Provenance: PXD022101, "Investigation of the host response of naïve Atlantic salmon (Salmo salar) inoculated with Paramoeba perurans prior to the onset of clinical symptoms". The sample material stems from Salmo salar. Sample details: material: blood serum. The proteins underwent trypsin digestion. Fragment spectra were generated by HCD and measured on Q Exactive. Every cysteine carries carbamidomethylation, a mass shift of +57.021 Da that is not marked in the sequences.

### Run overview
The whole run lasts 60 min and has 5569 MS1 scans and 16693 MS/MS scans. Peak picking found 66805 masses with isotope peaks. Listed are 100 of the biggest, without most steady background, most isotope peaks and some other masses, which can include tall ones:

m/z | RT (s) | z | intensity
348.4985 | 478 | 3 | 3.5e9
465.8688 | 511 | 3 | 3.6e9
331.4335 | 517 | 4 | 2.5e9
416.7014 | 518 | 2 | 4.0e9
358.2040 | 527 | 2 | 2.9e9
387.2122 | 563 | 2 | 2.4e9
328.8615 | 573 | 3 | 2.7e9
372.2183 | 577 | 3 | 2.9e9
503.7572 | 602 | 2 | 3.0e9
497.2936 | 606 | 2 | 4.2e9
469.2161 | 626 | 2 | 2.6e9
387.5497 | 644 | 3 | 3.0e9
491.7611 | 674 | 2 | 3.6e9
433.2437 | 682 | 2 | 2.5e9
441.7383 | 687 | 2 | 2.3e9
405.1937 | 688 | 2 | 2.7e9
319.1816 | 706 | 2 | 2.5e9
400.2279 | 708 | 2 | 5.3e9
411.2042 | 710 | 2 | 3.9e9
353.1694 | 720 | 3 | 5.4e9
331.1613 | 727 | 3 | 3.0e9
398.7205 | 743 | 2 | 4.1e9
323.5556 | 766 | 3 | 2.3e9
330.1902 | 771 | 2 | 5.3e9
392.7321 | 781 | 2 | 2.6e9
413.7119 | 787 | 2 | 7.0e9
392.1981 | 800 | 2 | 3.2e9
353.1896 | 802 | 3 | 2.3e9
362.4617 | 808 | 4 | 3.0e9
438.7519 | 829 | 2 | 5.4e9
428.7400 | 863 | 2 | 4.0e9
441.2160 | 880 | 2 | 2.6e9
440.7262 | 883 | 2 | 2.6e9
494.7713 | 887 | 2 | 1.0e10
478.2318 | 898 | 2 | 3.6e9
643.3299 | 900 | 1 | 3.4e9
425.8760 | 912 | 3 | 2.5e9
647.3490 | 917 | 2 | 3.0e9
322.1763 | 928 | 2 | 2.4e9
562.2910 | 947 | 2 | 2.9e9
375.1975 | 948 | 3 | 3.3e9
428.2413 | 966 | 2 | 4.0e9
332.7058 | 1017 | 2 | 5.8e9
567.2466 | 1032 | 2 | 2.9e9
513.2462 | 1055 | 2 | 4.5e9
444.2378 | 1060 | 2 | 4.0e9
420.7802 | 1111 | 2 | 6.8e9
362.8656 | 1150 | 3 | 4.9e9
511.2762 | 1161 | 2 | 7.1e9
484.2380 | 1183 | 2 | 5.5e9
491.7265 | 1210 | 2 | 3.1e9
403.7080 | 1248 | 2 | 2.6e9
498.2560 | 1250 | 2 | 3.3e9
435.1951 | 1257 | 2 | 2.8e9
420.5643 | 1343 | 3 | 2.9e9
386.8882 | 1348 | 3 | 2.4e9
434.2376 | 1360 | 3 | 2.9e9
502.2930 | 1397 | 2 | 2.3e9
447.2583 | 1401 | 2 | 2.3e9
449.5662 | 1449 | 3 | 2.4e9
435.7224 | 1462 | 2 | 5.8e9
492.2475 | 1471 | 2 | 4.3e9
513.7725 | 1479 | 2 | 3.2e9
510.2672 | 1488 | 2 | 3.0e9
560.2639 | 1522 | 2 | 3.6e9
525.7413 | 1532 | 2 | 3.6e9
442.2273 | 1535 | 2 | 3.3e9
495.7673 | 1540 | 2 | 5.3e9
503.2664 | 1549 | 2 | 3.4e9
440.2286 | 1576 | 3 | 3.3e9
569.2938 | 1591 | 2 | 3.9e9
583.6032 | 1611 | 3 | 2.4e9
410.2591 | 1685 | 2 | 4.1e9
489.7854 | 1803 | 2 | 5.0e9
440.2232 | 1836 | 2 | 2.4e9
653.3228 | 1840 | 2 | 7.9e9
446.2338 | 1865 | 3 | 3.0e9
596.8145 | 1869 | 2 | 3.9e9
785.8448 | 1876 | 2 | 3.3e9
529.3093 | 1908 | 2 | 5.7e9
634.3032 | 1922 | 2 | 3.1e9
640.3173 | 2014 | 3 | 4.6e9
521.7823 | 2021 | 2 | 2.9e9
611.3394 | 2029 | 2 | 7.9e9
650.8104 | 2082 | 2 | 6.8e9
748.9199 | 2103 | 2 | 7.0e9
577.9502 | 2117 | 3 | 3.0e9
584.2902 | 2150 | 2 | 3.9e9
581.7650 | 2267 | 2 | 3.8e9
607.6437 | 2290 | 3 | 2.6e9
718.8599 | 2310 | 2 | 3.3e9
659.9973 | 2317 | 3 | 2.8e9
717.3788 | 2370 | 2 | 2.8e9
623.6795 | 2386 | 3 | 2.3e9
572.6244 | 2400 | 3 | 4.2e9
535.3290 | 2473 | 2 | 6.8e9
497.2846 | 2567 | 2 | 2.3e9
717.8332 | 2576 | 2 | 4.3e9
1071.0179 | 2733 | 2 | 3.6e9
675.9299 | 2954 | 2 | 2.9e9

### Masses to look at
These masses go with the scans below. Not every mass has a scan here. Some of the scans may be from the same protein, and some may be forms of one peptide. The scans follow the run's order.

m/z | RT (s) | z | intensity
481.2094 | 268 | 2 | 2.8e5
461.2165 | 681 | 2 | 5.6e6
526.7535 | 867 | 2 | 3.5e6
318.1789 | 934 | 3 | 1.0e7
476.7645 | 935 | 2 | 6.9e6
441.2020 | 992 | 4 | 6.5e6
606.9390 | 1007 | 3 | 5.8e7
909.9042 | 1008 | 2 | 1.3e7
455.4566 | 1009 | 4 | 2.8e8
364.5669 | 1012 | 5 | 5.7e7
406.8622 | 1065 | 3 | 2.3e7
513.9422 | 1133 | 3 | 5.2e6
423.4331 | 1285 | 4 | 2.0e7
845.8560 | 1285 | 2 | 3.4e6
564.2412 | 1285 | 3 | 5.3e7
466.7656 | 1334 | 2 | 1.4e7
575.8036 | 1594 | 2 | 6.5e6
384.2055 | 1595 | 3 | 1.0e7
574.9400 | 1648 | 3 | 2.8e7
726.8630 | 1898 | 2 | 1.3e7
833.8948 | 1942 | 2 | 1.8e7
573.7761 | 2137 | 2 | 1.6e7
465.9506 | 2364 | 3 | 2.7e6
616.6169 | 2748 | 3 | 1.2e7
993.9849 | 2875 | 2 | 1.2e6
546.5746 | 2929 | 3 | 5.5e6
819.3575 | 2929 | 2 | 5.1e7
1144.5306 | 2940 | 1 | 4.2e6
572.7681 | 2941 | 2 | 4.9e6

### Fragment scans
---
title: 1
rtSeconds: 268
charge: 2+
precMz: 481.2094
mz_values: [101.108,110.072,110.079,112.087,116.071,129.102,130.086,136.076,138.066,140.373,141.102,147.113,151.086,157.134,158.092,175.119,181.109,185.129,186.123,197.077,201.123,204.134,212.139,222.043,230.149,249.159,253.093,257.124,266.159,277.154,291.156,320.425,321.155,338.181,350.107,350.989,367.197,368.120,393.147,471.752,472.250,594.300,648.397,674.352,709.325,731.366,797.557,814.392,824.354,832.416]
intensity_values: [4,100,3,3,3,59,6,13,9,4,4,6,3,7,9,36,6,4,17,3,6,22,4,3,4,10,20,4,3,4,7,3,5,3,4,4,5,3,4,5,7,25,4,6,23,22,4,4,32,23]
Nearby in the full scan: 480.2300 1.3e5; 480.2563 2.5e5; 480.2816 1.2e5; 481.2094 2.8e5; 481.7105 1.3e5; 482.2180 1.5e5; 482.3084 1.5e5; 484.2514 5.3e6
Peaks accounted for: imm(H) = 110.07, imm(R-NH3) = 112.09, imm(Y) = 136.08, y1-NH3 = 158.09, y1 = 175.12, b2 = 253.09, GAQ internal = 257.12, y2-NH3 = 321.16, y2 = 338.18, b3-H2O = 350.11, b3 = 368.12, y5 = 594.30, y6 = 709.33, y7 = 824.35
First choice: HDDGAQYR
Confidence in the match: 99%
Other possibilities: none found
Protein: Hemicentin-1-like (LOC106598884, A0ABM3EE95)

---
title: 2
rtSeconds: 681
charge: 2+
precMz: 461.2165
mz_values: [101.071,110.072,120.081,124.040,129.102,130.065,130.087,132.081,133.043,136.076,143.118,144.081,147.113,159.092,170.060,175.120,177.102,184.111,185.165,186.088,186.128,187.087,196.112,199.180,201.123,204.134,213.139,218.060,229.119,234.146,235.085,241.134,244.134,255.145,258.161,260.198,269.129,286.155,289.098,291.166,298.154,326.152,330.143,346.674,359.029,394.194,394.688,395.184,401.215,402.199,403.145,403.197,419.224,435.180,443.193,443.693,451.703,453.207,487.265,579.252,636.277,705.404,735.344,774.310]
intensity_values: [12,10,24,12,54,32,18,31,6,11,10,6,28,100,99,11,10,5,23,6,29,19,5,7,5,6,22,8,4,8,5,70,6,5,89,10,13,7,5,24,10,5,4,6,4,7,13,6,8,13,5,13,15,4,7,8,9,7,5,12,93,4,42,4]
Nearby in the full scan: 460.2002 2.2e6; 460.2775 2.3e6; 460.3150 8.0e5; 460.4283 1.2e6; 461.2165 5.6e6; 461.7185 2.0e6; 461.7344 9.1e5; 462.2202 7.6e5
Peaks accounted for: imm(Q) = 101.07, y1-H2O = 129.10, y1-NH3 = 130.09, imm(C(cam)) = 133.04, y1 = 147.11, imm(W) = 159.09, y2 = 234.15, a2 = 258.16, b2 = 286.16, y3 = 291.17, y4-H2O = 401.22, y4-NH3 = 402.20, y4 = 419.22, y5 = 579.25, y6 = 636.28, y7 = 735.34
First choice: WVGCQGSK
Confidence in the match: 99%
Other possibilities: none found
Protein: Sulfhydryl oxidase (LOC106584316, A0A1S3PBL0)

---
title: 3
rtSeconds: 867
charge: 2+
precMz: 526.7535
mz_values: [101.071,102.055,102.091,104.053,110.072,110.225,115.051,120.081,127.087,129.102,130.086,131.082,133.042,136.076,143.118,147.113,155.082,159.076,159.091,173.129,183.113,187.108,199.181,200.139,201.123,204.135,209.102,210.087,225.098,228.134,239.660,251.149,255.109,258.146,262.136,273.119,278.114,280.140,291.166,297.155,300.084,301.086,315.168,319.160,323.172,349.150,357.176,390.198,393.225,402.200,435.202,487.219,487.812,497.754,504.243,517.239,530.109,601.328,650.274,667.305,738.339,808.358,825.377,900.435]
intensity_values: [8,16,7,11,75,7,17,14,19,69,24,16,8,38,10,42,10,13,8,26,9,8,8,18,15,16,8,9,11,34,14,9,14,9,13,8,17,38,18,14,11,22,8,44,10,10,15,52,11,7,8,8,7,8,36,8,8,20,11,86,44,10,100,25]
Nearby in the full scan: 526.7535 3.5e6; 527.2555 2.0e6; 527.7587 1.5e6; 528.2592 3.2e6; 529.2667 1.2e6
Peaks accounted for: b2 = 115.05, y1-H2O = 129.10, y1-NH3 = 130.09, SA-CO internal = 131.08, imm(Y) = 136.08, y1 = 147.11, SA internal = 159.08, IS-CO internal = 173.13, IS-H2O internal = 183.11, a3 = 200.14, IS internal = 201.12, b3 = 228.13, GIS internal = 258.15, y2 = 262.14, YN internal = 278.11, b4-H2O = 297.16, b4 = 315.17, y3 = 319.16, AYN internal = 349.15, y4 = 390.20, y5-NH3 = 487.22, y5 = 504.24, y6-NH3 = 650.27, y6 = 667.31, y7 = 738.34, y8-NH3 = 808.36, y8 = 825.38
First choice: GGISAYNAGDK
Confidence in the match: 99%
Other possibilities: none found
Protein: Lysozyme g (lysG, A6PZ97)

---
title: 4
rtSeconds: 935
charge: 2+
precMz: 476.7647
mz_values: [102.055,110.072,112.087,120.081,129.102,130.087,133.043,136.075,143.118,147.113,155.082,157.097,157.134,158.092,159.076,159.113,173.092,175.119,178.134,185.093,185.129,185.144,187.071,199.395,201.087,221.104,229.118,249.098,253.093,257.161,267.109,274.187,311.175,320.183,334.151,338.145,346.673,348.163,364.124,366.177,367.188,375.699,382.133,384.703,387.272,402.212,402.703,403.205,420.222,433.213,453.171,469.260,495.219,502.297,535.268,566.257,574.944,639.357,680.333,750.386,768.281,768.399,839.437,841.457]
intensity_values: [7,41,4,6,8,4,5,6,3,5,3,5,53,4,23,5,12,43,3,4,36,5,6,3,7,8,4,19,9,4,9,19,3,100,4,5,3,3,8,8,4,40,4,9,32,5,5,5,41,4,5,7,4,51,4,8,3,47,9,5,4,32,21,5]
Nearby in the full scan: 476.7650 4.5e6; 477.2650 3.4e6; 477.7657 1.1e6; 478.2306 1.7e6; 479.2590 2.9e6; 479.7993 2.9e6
Peaks accounted for: imm(E) = 102.06, imm(H) = 110.07, imm(R-NH3) = 112.09, a2 = 157.13, y1-NH3 = 158.09, AE-CO internal = 173.09, y1 = 175.12, b2 = 185.13, AE internal = 201.09, DL internal = 229.12, EH-H2O internal = 249.10, HD internal = 253.09, y2-NH3 = 257.16, EH internal = 267.11, y2 = 274.19, y5-H2O 2+ = 311.18, y5 2+ = 320.18, AEH internal = 338.15, EHD-H2O internal = 364.12, HDL internal = 366.18, y6-H2O 2+ = 375.70, EHD internal = 382.13, y6 2+ = 384.70, y3 = 387.27, y7 2+ = 420.22, AEHD internal = 453.17, EHDL internal = 495.22, y4 = 502.30, b5 = 566.26, y5 = 639.36, y6-H2O = 750.39, y6 = 768.40, y7 = 839.44
First choice: LAEHDLVR
Confidence in the match: 99%
Other possibilities: none found
Protein: Lysozyme g (lysG, A6PZ97)

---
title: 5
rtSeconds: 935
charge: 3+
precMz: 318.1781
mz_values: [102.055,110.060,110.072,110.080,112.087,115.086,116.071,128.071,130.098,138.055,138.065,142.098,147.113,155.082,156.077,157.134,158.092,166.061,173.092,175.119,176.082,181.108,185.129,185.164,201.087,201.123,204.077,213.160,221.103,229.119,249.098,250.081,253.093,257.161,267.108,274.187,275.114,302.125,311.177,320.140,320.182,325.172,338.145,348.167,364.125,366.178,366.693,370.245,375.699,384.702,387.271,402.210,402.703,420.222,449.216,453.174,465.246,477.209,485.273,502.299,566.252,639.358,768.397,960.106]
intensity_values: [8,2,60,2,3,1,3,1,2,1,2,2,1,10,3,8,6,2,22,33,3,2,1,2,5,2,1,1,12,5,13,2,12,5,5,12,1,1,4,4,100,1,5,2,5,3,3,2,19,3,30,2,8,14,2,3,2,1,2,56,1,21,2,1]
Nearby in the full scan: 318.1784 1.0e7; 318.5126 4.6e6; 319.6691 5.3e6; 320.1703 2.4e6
Same neutral mass as scan 4, at another charge and at about the same time. Shared peaks include that scan's y2, y3, y4, y5, y5 2+, y6, y6 2+ and y7 2+.
Peaks accounted for: imm(E) = 102.06, imm(H) = 110.07, imm(R-NH3) = 112.09, a2 = 157.13, y1-NH3 = 158.09, AE-CO internal = 173.09, y1 = 175.12, b2 = 185.13, LV-CO internal = 185.16, AE internal = 201.09, DL-CO internal = 201.12, LV internal = 213.16, DL internal = 229.12, EH-H2O internal = 249.10, HD internal = 253.09, y2-NH3 = 257.16, EH internal = 267.11, y2 = 274.19, y5-H2O 2+ = 311.18, y5 2+ = 320.18, AEH internal = 338.15, HDL internal = 366.18, y3-NH3 = 370.25, y6-H2O 2+ = 375.70, y6 2+ = 384.70, y3 = 387.27, y7 2+ = 420.22, AEHD internal = 453.17, HDLV internal = 465.25, y4-NH3 = 485.27, y4 = 502.30, b5 = 566.25, y5 = 639.36, y6 = 768.40
First choice: LAEHDLVR
Confidence in the match: 99%
Other possibilities: none found
Protein: Lysozyme g (lysG, A6PZ97)

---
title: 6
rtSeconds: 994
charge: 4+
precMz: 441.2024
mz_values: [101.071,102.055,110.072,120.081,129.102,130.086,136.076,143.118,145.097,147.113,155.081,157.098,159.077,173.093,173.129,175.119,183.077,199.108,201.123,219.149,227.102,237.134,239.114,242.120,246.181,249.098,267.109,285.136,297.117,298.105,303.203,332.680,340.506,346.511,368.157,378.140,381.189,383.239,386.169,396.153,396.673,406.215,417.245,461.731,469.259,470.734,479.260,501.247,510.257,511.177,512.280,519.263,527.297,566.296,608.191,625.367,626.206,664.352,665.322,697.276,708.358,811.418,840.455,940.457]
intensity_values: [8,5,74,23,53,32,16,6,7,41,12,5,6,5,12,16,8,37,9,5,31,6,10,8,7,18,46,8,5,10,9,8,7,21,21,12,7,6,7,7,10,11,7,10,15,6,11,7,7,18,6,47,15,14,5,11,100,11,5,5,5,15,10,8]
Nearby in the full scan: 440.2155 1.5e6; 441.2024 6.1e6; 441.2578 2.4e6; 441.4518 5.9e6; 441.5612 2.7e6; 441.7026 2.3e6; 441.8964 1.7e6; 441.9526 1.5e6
Peaks accounted for: imm(E) = 102.06, imm(H) = 110.07, imm(F) = 120.08, y1-H2O = 129.10, y1-NH3 = 130.09, y1 = 147.11, GV internal = 157.10, PE-CO internal = 199.11, PE internal = 227.10, a2 = 239.11, y2 = 246.18, b2-H2O = 249.10, b2 = 267.11, FH internal = 285.14, y3 = 303.20, y6 2+ = 332.68, y9 3+ = 346.51, a3 = 368.16, b3-H2O = 378.14, SHGV internal = 381.19, b3 = 396.15, y7 2+ = 406.22, y8-H2O 2+ = 461.73, y8 2+ = 470.73, b4 = 511.18, y9 2+ = 519.26, y5 = 527.30, b5-H2O = 608.19, b5 = 626.21, y6 = 664.35, y7 = 811.42, y8 = 940.46
First choice: HEEDDVPEFHSHGVK
Confidence in the match: 99%
Other possibilities: none found
Protein: Fibrinogen alpha chain (LOC106578169, A0A1S3N9Y0)

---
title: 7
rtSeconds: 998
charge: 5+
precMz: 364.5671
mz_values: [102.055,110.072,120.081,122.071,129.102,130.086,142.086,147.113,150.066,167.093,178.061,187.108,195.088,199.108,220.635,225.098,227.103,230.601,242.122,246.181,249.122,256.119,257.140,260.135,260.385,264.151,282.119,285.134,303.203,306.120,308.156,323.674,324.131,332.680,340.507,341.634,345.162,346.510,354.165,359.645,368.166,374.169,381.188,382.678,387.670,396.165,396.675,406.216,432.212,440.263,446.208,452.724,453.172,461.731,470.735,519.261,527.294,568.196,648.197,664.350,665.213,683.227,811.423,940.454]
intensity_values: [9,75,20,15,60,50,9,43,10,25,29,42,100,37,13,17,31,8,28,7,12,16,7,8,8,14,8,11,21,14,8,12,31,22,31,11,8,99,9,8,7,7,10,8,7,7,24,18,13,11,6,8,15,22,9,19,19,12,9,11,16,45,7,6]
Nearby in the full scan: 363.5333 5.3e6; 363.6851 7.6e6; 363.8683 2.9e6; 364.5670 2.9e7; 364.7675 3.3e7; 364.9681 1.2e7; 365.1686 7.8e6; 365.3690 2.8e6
Compared with scan 6, the neutral mass is about 57.02 Da heavier. The peaks in common include scan 6's y6, y6 2+, y7, y7 2+, y8, y8 2+, y9 2+ and y9 3+. Moved by the same mass: scan 6's b2 to 324.13 (b3 here), b3 to 453.17 (b4 here), b4 to 568.20 (b5 here), b5 to 683.23 (b6 here).
Peaks accounted for: imm(E) = 102.06, imm(H) = 110.07, imm(F) = 120.08, y1-H2O = 129.10, y1-NH3 = 130.09, y1 = 147.11, a2 = 167.09, b2 = 195.09, PE-CO internal = 199.11, y4 2+ = 220.64, HS internal = 225.10, PE internal = 227.10, y2 = 246.18, FH-CO internal = 257.14, y5 2+ = 264.15, SHG internal = 282.12, FH internal = 285.13, y3 = 303.20, b3-H2O = 306.12, y6-H2O 2+ = 323.67, b3 = 324.13, y6 2+ = 332.68, y9 3+ = 346.51, PEF internal = 374.17, SHGV internal = 381.19, y7 2+ = 406.22, y4 = 440.26, b4 = 453.17, y8-H2O 2+ = 461.73, y8 2+ = 470.74, y9 2+ = 519.26, y5 = 527.29, b5 = 568.20, y6 = 664.35, b6-H2O = 665.21, b6 = 683.23, y7 = 811.42, y8 = 940.45
First choice: GHEEDDVPEFHSHGVK
Confidence in the match: 99%
Other possibilities: none found
Protein: Fibrinogen alpha chain (LOC106578169, A0A1S3N9Y0)

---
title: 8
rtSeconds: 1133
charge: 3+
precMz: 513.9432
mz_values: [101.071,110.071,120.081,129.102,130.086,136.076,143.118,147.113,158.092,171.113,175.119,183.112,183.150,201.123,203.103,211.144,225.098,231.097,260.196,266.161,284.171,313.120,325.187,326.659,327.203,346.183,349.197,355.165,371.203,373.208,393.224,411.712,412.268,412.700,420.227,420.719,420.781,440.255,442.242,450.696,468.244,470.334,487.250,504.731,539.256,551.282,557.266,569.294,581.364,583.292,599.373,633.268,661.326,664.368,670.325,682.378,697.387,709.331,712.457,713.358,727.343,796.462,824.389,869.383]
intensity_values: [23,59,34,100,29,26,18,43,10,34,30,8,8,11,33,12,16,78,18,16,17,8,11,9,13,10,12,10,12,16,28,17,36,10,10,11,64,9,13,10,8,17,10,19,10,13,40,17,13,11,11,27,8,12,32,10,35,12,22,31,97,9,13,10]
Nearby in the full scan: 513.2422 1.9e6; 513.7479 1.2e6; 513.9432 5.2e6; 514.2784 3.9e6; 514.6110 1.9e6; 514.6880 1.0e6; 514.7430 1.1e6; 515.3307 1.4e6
Peaks accounted for: a1 = 101.07, imm(H) = 110.07, y1-H2O = 129.10, y1-NH3 = 130.09, y1 = 147.11, y2-H2O = 266.16, y2 = 284.17, b3-NH3 = 355.17, y3 = 371.20, y8-NH3 2+ = 412.70, y4 = 442.24, b4-NH3 = 468.24, y5-H2O = 539.26, y5 = 557.27, b5-NH3 = 569.29, b6-NH3 = 682.38, y7 = 713.36, y8-NH3 = 824.39
First choice: QDKLTLQGVDASHK
Confidence in the match: 90%
Other possibilities: none found
Protein: Lysozyme g (lysG, A6PZ97)

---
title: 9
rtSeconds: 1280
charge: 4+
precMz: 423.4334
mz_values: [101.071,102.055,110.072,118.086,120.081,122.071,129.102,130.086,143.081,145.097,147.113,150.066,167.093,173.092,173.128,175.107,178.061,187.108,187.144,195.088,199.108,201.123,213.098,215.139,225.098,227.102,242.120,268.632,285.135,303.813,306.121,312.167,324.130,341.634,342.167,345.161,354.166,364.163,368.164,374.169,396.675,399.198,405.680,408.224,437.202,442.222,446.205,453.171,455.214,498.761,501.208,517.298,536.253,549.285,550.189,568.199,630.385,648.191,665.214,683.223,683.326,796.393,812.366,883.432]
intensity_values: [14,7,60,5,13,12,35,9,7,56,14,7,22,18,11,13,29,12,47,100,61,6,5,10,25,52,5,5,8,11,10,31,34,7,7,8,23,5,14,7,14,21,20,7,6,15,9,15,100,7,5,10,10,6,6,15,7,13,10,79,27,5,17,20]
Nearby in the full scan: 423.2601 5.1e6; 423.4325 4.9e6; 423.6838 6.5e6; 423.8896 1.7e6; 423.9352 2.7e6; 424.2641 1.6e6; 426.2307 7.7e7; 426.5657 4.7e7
Compared with scan 7, the neutral mass is about 128.09 Da lighter. The peaks in common include scan 7's b2, b3, b4, b5 and b6. Moved by the same mass: that scan's y2 to 118.09 (y1 here), y3 to 175.11 (y2 here), y4 to 312.17 (y3 here), y5 to 399.20 (y4 here), y6 to 536.25 (y5 here).
Peaks accounted for: imm(E) = 102.06, imm(H) = 110.07, y1 = 118.09, imm(F) = 120.08, a2 = 167.09, y2 = 175.11, b2 = 195.09, PE-CO internal = 199.11, HS internal = 225.10, PE internal = 227.10, y5 2+ = 268.63, FH internal = 285.14, y8 3+ = 303.81, b3-H2O = 306.12, y3 = 312.17, b3 = 324.13, y6 2+ = 342.17, PEF internal = 374.17, y4 = 399.20, y8-H2O 2+ = 446.21, b4 = 453.17, y8 2+ = 455.21, EFHS internal = 501.21, y5 = 536.25, b5-H2O = 550.19, b5 = 568.20, b6-H2O = 665.21, b6 = 683.22, y6 = 683.33, y7 = 812.37
First choice: GHEEDDVPEFHSHGV
Confidence in the match: 99%
Other possibilities: none found
Protein: Fibrinogen alpha chain (LOC106578169, A0A1S3N9Y0)

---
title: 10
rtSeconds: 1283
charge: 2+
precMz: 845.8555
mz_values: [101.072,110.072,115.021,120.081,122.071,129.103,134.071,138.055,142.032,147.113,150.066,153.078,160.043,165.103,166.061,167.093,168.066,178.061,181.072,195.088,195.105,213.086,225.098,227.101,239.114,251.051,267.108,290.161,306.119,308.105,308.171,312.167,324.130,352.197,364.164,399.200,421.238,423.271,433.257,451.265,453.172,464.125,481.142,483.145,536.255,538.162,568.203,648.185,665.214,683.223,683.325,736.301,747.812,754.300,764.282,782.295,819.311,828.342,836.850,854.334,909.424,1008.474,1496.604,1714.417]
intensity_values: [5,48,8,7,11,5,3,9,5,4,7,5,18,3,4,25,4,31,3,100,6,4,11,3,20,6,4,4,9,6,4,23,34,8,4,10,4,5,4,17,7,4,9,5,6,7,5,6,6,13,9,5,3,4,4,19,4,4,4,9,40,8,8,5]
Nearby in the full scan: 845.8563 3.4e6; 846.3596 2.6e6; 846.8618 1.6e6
The same neutral mass as scan 9, in a different charge state and at about the same time. Recurring here: that scan's b3, b4, b5, b6, y3, y4, y5 and y6.
Peaks accounted for: imm(H) = 110.07, imm(F) = 120.08, a2 = 167.09, b2 = 195.09, HS internal = 225.10, PE internal = 227.10, HE-CO internal = 239.11, HE internal = 267.11, b3-H2O = 306.12, y3 = 312.17, b3 = 324.13, y4 = 399.20, b4 = 453.17, y5 = 536.26, b5 = 568.20, b6-H2O = 665.21, b6 = 683.22, y6 = 683.33, a7 = 754.30, b7-H2O = 764.28, b7 = 782.30, p-H2O 2+ = 836.85, y8 = 909.42, y9 = 1008.47, y13 = 1496.60
First choice: GHEEDDVPEFHSHGV
Confidence in the match: 99%
Other possibilities: none found
Protein: Fibrinogen alpha chain (LOC106578169, A0A1S3N9Y0)

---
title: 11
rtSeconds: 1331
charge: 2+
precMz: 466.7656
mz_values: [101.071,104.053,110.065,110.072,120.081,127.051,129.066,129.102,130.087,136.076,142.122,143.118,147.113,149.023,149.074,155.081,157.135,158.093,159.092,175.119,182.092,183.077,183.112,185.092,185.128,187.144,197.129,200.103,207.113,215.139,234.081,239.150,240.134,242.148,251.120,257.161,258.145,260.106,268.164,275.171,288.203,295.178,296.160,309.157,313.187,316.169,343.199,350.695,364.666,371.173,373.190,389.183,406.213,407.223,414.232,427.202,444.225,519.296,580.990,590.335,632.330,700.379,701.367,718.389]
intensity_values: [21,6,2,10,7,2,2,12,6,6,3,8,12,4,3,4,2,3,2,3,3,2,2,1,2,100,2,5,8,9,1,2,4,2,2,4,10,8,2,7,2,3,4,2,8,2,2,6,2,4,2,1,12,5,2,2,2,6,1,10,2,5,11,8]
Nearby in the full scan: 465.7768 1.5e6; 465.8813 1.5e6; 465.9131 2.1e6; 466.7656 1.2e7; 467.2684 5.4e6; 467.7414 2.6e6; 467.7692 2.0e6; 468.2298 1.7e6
Peaks accounted for: imm(Q) = 101.07, imm(M) = 104.05, y1-H2O = 129.10, y1-NH3 = 130.09, y1 = 147.11, AI-CO internal = 157.14, AI internal = 185.13, a2 = 187.14, b2-H2O = 197.13, QA internal = 200.10, b2 = 215.14, LQ internal = 242.15, y2-H2O = 257.16, y2-NH3 = 258.15, MQ internal = 260.11, y2 = 275.17, LQA internal = 313.19, AIM internal = 316.17, b3 = 343.20, IMQ internal = 373.19, y3-NH3 = 389.18, y3 = 406.21, b4 = 414.23, QAIM internal = 444.23, y4 = 519.30, y5 = 590.34, y6-NH3 = 701.37, y6 = 718.39
First choice: TLQAIMQK
Confidence in the match: 99%
Other possibilities: none found
Protein: Adenylate kinase isoenzyme 1 (LOC100194622, A0ABM3FAL5)

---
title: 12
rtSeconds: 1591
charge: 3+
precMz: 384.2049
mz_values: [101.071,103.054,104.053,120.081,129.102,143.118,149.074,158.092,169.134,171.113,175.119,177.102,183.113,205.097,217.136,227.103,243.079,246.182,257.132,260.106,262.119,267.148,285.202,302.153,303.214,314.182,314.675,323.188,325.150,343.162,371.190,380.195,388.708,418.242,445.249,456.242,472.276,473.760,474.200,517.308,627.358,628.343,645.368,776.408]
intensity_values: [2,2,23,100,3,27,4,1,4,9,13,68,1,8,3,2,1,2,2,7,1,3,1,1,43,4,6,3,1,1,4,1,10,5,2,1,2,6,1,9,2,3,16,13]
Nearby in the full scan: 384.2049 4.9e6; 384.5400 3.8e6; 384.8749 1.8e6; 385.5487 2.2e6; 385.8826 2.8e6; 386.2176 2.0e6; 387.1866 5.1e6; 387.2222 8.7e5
Peaks accounted for: imm(Q) = 101.07, imm(M) = 104.05, imm(F) = 120.08, GL-CO internal = 143.12, y1-NH3 = 158.09, GL internal = 171.11, y1 = 175.12, a2 = 177.10, b2 = 205.10, MQ internal = 260.11, b3 = 262.12, y2-H2O = 285.20, GLM internal = 302.15, y2 = 303.21, y5-H2O 2+ = 314.18, y5-NH3 2+ = 314.68, y5 2+ = 323.19, QVD internal = 343.16, y6-NH3 2+ = 380.20, y6 2+ = 388.71, y3 = 418.24, y7 2+ = 445.25, y8 2+ = 473.76, MQVD internal = 474.20, y4 = 517.31, y5-H2O = 627.36, y5-NH3 = 628.34, y5 = 645.37, y6 = 776.41
First choice: GFGLMQVDKR
Confidence in the match: 99%
Other possibilities: none found
Protein: Lysozyme g (lysG, A6PZ97)

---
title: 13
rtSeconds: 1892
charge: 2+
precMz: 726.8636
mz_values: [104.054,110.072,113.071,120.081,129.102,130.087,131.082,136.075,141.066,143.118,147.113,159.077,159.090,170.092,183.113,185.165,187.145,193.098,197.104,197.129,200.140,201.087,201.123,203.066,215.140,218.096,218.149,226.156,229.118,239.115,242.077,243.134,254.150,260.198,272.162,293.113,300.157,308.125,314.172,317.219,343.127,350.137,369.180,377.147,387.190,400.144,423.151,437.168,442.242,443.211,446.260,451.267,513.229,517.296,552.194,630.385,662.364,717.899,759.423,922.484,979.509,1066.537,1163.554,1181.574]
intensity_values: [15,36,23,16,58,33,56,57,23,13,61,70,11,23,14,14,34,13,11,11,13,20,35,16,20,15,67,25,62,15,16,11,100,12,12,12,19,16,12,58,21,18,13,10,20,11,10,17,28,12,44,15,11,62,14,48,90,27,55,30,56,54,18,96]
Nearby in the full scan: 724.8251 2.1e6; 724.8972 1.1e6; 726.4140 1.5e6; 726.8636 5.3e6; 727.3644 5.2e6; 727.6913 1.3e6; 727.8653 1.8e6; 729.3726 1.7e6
Peaks accounted for: y1-H2O = 129.10, y1-NH3 = 130.09, a2 = 131.08, imm(Y) = 136.08, b2-H2O = 141.07, y1 = 147.11, b2 = 159.08, TI-CO internal = 187.15, TI-H2O internal = 197.13, y2-H2O = 200.14, AE internal = 201.09, y2-NH3 = 201.12, DS internal = 203.07, TI internal = 215.14, y2 = 218.15, ID internal = 229.12, EI internal = 243.13, b3-H2O = 254.15, b3 = 272.16, YE internal = 293.11, AEV internal = 300.16, SGY internal = 308.13, EIA internal = 314.17, y3 = 317.22, GYE internal = 350.14, b4-H2O = 369.18, b4 = 387.19, DSGY internal = 423.15, SGYE internal = 437.17, EIAE internal = 443.21, y4 = 446.26, b6-H2O = 513.23, y5 = 517.30, y6 = 630.39, y7 = 759.42, y8 = 922.48, y9 = 979.51, y10 = 1066.54, y11-H2O = 1163.55, y11 = 1181.57
First choice: GTIDSGYEIAEVAK
Confidence in the match: 99%
Other possibilities: none found
Protein: chitinase (LOC106577510, A0A1S3N6L1)

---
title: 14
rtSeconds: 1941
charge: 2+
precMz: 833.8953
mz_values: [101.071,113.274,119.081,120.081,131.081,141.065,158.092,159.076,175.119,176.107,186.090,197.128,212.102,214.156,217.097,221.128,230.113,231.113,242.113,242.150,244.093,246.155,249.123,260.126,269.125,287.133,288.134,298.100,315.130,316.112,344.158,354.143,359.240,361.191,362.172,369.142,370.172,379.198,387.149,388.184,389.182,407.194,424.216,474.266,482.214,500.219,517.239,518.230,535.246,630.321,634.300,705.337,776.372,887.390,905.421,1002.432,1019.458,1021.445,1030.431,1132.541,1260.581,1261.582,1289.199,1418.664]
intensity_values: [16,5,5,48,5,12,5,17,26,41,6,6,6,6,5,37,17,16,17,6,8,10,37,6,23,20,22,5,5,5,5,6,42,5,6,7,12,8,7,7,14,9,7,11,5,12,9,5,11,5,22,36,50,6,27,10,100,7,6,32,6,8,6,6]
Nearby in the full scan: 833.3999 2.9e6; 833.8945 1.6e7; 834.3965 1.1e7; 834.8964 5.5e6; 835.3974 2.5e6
Peaks accounted for: imm(Q) = 101.07, imm(F) = 120.08, TG-CO internal = 131.08, TG-H2O internal = 141.07, y1-NH3 = 158.09, TG internal = 159.08, y1 = 175.12, TQ-H2O internal = 212.10, QI-CO internal = 214.16, a2 = 221.13, TQ internal = 230.11, b2-H2O = 231.11, TGT-H2O internal = 242.11, QI internal = 242.15, NE internal = 244.09, y2 = 246.16, b2 = 249.12, TGT internal = 260.13, GTQ-H2O internal = 269.13, GTQ internal = 287.13, b3-H2O = 288.13, NEA internal = 315.13, y3 = 359.24, a4 = 379.20, TGTQ internal = 388.18, b4-H2O = 389.18, b4 = 407.19, y4 = 474.27, b5-H2O = 517.24, b5-NH3 = 518.23, b5 = 535.25, b6-H2O = 630.32, y5 = 634.30, y6 = 705.34, y7 = 776.37, y8 = 905.42, y9-NH3 = 1002.43, y9 = 1019.46, y10 = 1132.54, y13 = 1418.66
First choice: FTGTQINEAACDLAR
Confidence in the match: 99%
Other possibilities: none found
Protein: Betaine--homocysteine S-methyltransferase 1 (bhmt, B5DGE7)

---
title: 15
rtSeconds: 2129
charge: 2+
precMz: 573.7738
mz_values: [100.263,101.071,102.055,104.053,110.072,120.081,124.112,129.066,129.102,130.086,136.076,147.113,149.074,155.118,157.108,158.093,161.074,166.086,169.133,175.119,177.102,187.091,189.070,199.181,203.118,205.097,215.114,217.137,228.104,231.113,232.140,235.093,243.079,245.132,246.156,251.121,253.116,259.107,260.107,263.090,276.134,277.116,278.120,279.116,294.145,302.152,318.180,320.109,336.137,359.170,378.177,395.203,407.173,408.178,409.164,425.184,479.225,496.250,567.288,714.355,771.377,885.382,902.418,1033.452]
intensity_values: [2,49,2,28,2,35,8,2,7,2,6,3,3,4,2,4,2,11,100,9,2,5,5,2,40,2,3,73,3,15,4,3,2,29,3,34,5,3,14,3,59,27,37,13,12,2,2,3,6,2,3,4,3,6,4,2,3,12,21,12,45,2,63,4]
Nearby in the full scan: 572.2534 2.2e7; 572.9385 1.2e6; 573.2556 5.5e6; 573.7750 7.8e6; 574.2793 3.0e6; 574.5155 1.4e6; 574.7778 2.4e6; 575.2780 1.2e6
Peaks accounted for: imm(M) = 104.05, imm(F) = 120.08, imm(Y) = 136.08, y1-H2O = 157.11, y1-NH3 = 158.09, MG-CO internal = 161.07, y1 = 175.12, GF-CO internal = 177.10, MG internal = 189.07, GF internal = 205.10, y2-NH3 = 215.11, a2 = 217.14, y2 = 232.14, MM-CO internal = 235.09, b2 = 245.13, MM internal = 263.09, GFA internal = 276.13, MMG internal = 320.11, MGF internal = 336.14, y3-NH3 = 378.18, y3 = 395.20, MGFA internal = 407.17, y4-NH3 = 479.23, y4 = 496.25, y5 = 567.29, y6 = 714.36, y7 = 771.38, y8 = 902.42, y9 = 1033.45
First choice: LMMGFATYGR
Confidence in the match: 99%
Other possibilities: none found
Protein: chitinase (LOC106577510, A0A1S3N6L1)

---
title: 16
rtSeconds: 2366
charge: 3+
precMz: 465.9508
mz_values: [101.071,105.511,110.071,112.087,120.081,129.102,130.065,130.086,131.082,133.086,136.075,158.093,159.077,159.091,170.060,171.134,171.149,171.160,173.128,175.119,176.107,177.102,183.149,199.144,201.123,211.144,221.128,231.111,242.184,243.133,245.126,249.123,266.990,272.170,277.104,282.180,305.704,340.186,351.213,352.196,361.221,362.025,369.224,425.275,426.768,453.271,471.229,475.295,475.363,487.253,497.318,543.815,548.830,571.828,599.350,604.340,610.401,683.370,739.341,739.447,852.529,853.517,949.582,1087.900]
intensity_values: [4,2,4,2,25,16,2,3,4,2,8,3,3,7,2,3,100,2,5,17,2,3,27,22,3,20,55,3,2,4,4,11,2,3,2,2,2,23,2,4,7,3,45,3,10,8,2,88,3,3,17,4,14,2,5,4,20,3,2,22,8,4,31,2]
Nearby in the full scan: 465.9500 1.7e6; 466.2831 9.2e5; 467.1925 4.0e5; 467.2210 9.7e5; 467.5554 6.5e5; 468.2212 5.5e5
Peaks accounted for: imm(R-NH3) = 112.09, imm(F) = 120.08, y1-NH3 = 158.09, a2 = 171.15, VT-CO internal = 173.13, y1 = 175.12, PL-CO internal = 183.15, b2 = 199.14, VT internal = 201.12, PL internal = 211.14, TF-CO internal = 221.13, TF-H2O internal = 231.11, LK internal = 242.18, LE internal = 243.13, FP internal = 245.13, TF internal = 249.12, y2 = 272.17, b3-H2O = 282.18, y5 2+ = 305.70, PLE internal = 340.19, y3-H2O = 351.21, y3-NH3 = 352.20, y6-H2O 2+ = 361.22, y3 = 369.22, y7 2+ = 426.77, PLEL internal = 453.27, y8 2+ = 475.30, FPLE internal = 487.25, y4 = 497.32, y9 2+ = 548.83, y10 2+ = 599.35, y5 = 610.40, y6 = 739.45, y7 = 852.53, y8 = 949.58
First choice: VVTFPLELKPPR
Confidence in the match: 99%
Other possibilities: none found
Protein: a variant or close relative of Hemicentin-1-like (LOC106598884, A0ABM3EE95)

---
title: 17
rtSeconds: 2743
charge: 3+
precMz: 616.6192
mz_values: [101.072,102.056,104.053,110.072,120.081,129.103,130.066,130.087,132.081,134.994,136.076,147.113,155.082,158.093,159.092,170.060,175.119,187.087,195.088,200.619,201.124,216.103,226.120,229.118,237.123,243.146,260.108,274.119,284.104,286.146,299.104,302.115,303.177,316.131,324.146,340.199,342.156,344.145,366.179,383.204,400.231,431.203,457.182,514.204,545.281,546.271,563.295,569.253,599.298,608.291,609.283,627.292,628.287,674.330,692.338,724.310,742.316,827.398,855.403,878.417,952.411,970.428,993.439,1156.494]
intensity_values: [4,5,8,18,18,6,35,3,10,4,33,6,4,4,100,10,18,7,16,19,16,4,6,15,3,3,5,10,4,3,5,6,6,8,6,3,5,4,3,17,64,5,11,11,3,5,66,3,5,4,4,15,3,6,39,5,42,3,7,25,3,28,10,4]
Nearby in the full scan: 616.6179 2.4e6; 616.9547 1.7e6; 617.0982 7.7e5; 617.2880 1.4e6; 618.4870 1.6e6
Peaks accounted for: imm(E) = 102.06, imm(H) = 110.07, imm(F) = 120.08, imm(Y) = 136.08, PG internal = 155.08, y1-NH3 = 158.09, imm(W) = 159.09, y1 = 175.12, b2 = 195.09, y4 2+ = 200.62, LD-CO internal = 201.12, PGA internal = 226.12, LD internal = 229.12, DW-CO internal = 274.12, DW internal = 302.12, y3 = 303.18, WE internal = 316.13, b3-H2O = 324.15, b3 = 342.16, DLD internal = 344.15, y4-NH3 = 383.20, y4 = 400.23, y7-NH3 2+ = 431.20, b4 = 457.18, b5 = 514.20, y5-NH3 = 546.27, y5 = 563.30, a6 = 599.30, b6-H2O = 609.28, b6 = 627.29, y6-H2O = 674.33, y6 = 692.34, b7-H2O = 724.31, b7 = 742.32, b8 = 855.40, y7 = 878.42, b9-H2O = 952.41, b9 = 970.43, y8 = 993.44
First choice: HGFDGLDLDWEYPGAR
Confidence in the match: 99%
Other possibilities: none found
Protein: chitinase (LOC106577510, A0A1S3N6L1)

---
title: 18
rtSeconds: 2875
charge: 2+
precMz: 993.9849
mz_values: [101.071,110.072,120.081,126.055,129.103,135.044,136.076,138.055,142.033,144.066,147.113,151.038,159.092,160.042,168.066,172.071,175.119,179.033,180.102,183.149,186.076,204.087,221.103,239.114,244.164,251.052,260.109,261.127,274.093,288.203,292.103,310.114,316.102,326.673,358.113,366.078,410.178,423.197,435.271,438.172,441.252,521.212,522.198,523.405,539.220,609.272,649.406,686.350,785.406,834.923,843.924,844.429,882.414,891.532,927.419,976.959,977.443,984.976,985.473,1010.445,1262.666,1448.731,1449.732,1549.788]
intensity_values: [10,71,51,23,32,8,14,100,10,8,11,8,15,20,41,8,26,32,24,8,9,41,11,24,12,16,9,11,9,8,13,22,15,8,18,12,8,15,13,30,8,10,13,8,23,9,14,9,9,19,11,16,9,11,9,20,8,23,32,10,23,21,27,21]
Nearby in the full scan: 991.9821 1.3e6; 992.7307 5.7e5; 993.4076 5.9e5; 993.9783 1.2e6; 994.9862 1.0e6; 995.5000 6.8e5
Peaks accounted for: imm(Q) = 101.07, imm(H) = 110.07, imm(F) = 120.08, imm(W) = 159.09, b2 = 172.07, y1 = 175.12, y2 = 288.20, a4 = 410.18, y3 = 435.27, b4 = 438.17, b5-H2O = 521.21, b5-NH3 = 522.20, b5 = 539.22, y5 = 649.41, y13-H2O 2+ = 834.92, y13 2+ = 843.92, y13 2+ M+1 = 844.43, y7 = 891.53, p-H2O 2+ = 984.98, p-NH3 2+ = 985.47, y10 = 1262.67, y11 = 1448.73, y11 M+1 = 1449.73, y12 = 1549.79
First choice: NGEHTWNQEELLTFLR
Confidence in the match: 99%
Other possibilities: none found
Protein: Sulfhydryl oxidase (LOC106584316, A0A1S3PBL0)

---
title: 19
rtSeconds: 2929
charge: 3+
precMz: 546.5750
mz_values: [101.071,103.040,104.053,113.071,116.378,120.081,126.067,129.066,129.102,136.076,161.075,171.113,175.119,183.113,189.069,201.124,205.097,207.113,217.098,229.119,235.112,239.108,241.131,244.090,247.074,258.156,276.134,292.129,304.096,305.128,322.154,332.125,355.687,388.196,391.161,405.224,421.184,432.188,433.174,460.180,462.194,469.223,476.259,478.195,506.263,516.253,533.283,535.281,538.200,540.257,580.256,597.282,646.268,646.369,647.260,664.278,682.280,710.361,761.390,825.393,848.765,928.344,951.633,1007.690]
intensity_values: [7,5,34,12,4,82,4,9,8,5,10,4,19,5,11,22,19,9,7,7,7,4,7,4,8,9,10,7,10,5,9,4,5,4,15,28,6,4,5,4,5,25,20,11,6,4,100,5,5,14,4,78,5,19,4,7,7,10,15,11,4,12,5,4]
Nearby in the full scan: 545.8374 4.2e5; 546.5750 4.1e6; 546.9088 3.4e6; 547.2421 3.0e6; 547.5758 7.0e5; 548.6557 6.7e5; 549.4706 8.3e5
Peaks accounted for: GA-CO internal = 101.07, imm(M) = 104.05, imm(F) = 120.08, GA internal = 129.07, GM-CO internal = 161.08, LG internal = 171.11, y1 = 175.12, GM internal = 189.07, DL-CO internal = 201.12, b2 = 205.10, DL internal = 229.12, y3 2+ = 235.11, GAD internal = 244.09, MD internal = 247.07, y2-CH4SO = 258.16, b3 = 276.13, SFG internal = 292.13, GMD internal = 304.10, y2-NH3 = 305.13, y2 = 322.15, y6 2+ = 355.69, b4 = 391.16, y3-CH4SO = 405.22, b5-H2O = 460.18, y3 = 469.22, y4-CH4SO = 476.26, b5 = 478.20, y5-CH4SO = 533.28, y4 = 540.26, y5-NH3 = 580.26, y5 = 597.28, y6-CH4SO = 646.37, b7-H2O = 664.28, b7 = 682.28, y6 = 710.36, y7-CH4SO = 761.39, y7 = 825.39, b9 = 928.34
First choice: FGADSFGMDLGAFM(ox)R
Confidence in the match: 99%
Other possibilities: none found
Protein: Fibrinogen alpha chain (LOC106578169, A0A1S3N9Y0)

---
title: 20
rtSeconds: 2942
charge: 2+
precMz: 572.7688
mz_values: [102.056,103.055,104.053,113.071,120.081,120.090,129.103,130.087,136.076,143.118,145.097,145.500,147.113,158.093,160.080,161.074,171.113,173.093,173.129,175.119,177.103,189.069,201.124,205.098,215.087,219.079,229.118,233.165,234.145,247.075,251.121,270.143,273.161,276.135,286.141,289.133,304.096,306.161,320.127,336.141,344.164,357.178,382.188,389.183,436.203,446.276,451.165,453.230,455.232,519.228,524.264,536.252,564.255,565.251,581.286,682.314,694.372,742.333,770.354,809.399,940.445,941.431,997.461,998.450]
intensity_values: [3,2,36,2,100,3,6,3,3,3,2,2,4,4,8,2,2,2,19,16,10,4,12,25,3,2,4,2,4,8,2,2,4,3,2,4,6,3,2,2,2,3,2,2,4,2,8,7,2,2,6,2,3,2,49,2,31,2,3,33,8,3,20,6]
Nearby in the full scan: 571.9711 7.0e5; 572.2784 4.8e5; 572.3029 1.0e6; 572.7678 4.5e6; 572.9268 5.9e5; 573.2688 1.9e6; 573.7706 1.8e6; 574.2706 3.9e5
Peaks accounted for: imm(M) = 104.05, imm(F) = 120.08, LG-CO internal = 143.12, y1-NH3 = 158.09, GM-CO internal = 161.07, LG internal = 171.11, y1 = 175.12, a2 = 177.10, GM internal = 189.07, DL-CO internal = 201.12, b2 = 205.10, MD-CO internal = 219.08, DL internal = 229.12, MD internal = 247.08, GAF internal = 276.14, DLG internal = 286.14, y2-NH3 = 289.13, GMD internal = 304.10, y2 = 306.16, b3 = 336.14, DLGA internal = 357.18, y3-NH3 = 436.20, b4 = 451.17, y3 = 453.23, y4 = 524.26, a5 = 536.25, b5 = 564.26, y5 = 581.29, y6 = 694.37, y7 = 809.40, y8 = 940.45, y9 = 997.46
First choice: FGMDLGAFMR
Confidence in the match: 99%
Other possibilities: none found
Protein: Fibrinogen alpha chain (LOC106578169, A0A1S3N9Y0)

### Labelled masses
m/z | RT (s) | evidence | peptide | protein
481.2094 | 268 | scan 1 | HDDGAQYR | Hemicentin-1-like (A0ABM3EE95)
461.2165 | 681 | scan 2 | WVGCQGSK | Sulfhydryl oxidase (A0A1S3PBL0)
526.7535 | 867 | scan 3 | GGISAYNAGDK | lysG
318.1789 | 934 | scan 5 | LAEHDLVR | lysG
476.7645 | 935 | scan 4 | LAEHDLVR | lysG
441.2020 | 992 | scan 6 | HEEDDVPEFHSHGVK | Fibrinogen alpha chain (A0A1S3N9Y0)
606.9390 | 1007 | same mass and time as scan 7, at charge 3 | GHEEDDVPEFHSHGVK | Fibrinogen alpha chain (A0A1S3N9Y0)
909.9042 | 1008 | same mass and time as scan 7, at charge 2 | GHEEDDVPEFHSHGVK | Fibrinogen alpha chain (A0A1S3N9Y0)
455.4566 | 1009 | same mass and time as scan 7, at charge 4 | GHEEDDVPEFHSHGVK | Fibrinogen alpha chain (A0A1S3N9Y0)
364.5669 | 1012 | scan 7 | GHEEDDVPEFHSHGVK | Fibrinogen alpha chain (A0A1S3N9Y0)
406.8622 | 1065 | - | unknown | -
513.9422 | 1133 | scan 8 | QDKLTLQGVDASHK | lysG
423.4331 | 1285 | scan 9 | GHEEDDVPEFHSHGV | Fibrinogen alpha chain (A0A1S3N9Y0)
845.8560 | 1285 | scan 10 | GHEEDDVPEFHSHGV | Fibrinogen alpha chain (A0A1S3N9Y0)
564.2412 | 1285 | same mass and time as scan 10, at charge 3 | GHEEDDVPEFHSHGV | Fibrinogen alpha chain (A0A1S3N9Y0)
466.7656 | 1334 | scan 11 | TLQAIMQK | Adenylate kinase isoenzyme 1 (A0ABM3FAL5)
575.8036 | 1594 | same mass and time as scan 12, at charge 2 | GFGLMQVDKR | lysG
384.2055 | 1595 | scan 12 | GFGLMQVDKR | lysG
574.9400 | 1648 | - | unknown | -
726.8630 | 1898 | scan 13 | GTIDSGYEIAEVAK | chitinase (A0A1S3N6L1)
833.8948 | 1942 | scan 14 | FTGTQINEAACDLAR | bhmt
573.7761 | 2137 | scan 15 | LMMGFATYGR | chitinase (A0A1S3N6L1)
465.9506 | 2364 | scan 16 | VVTFPLELKPPR | a variant or close relative of Hemicentin-1-like (A0ABM3EE95)
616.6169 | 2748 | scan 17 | HGFDGLDLDWEYPGAR | chitinase (A0A1S3N6L1)
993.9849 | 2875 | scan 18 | NGEHTWNQEELLTFLR | Sulfhydryl oxidase (A0A1S3PBL0)
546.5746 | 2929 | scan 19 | FGADSFGMDLGAFM(ox)R | Fibrinogen alpha chain (A0A1S3N9Y0)
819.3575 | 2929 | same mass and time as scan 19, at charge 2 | FGADSFGMDLGAFM(ox)R | Fibrinogen alpha chain (A0A1S3N9Y0)
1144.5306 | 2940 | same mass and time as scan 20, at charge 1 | FGMDLGAFMR | Fibrinogen alpha chain (A0A1S3N9Y0)
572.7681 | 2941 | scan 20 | FGMDLGAFMR | Fibrinogen alpha chain (A0A1S3N9Y0)

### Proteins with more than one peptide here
- Scans 1 and 16: 2 peptides of Hemicentin-1-like (LOC106598884, A0ABM3EE95) or of its close relatives.
- Scans 2 and 18: 2 peptides of Sulfhydryl oxidase (LOC106584316, A0A1S3PBL0). These scans cover residues 402-409 and 523-538 of its 812 residues.
- Scans 3, 4, 5, 8 and 12: 4 peptides of Lysozyme g (lysG, A6PZ97). These scans cover residues 38-59, 105-114 and 157-167 of its 200 residues.
- Scans 6, 7, 9, 10, 19 and 20: 5 peptides of Fibrinogen alpha chain (LOC106578169, A0A1S3N9Y0). These scans cover residues 453-483 of its 503 residues.
- Scans 13, 15 and 17: 3 peptides of chitinase (LOC106577510, A0A1S3N6L1). These scans cover residues 130-145, 189-202 and 260-269 of its 471 residues.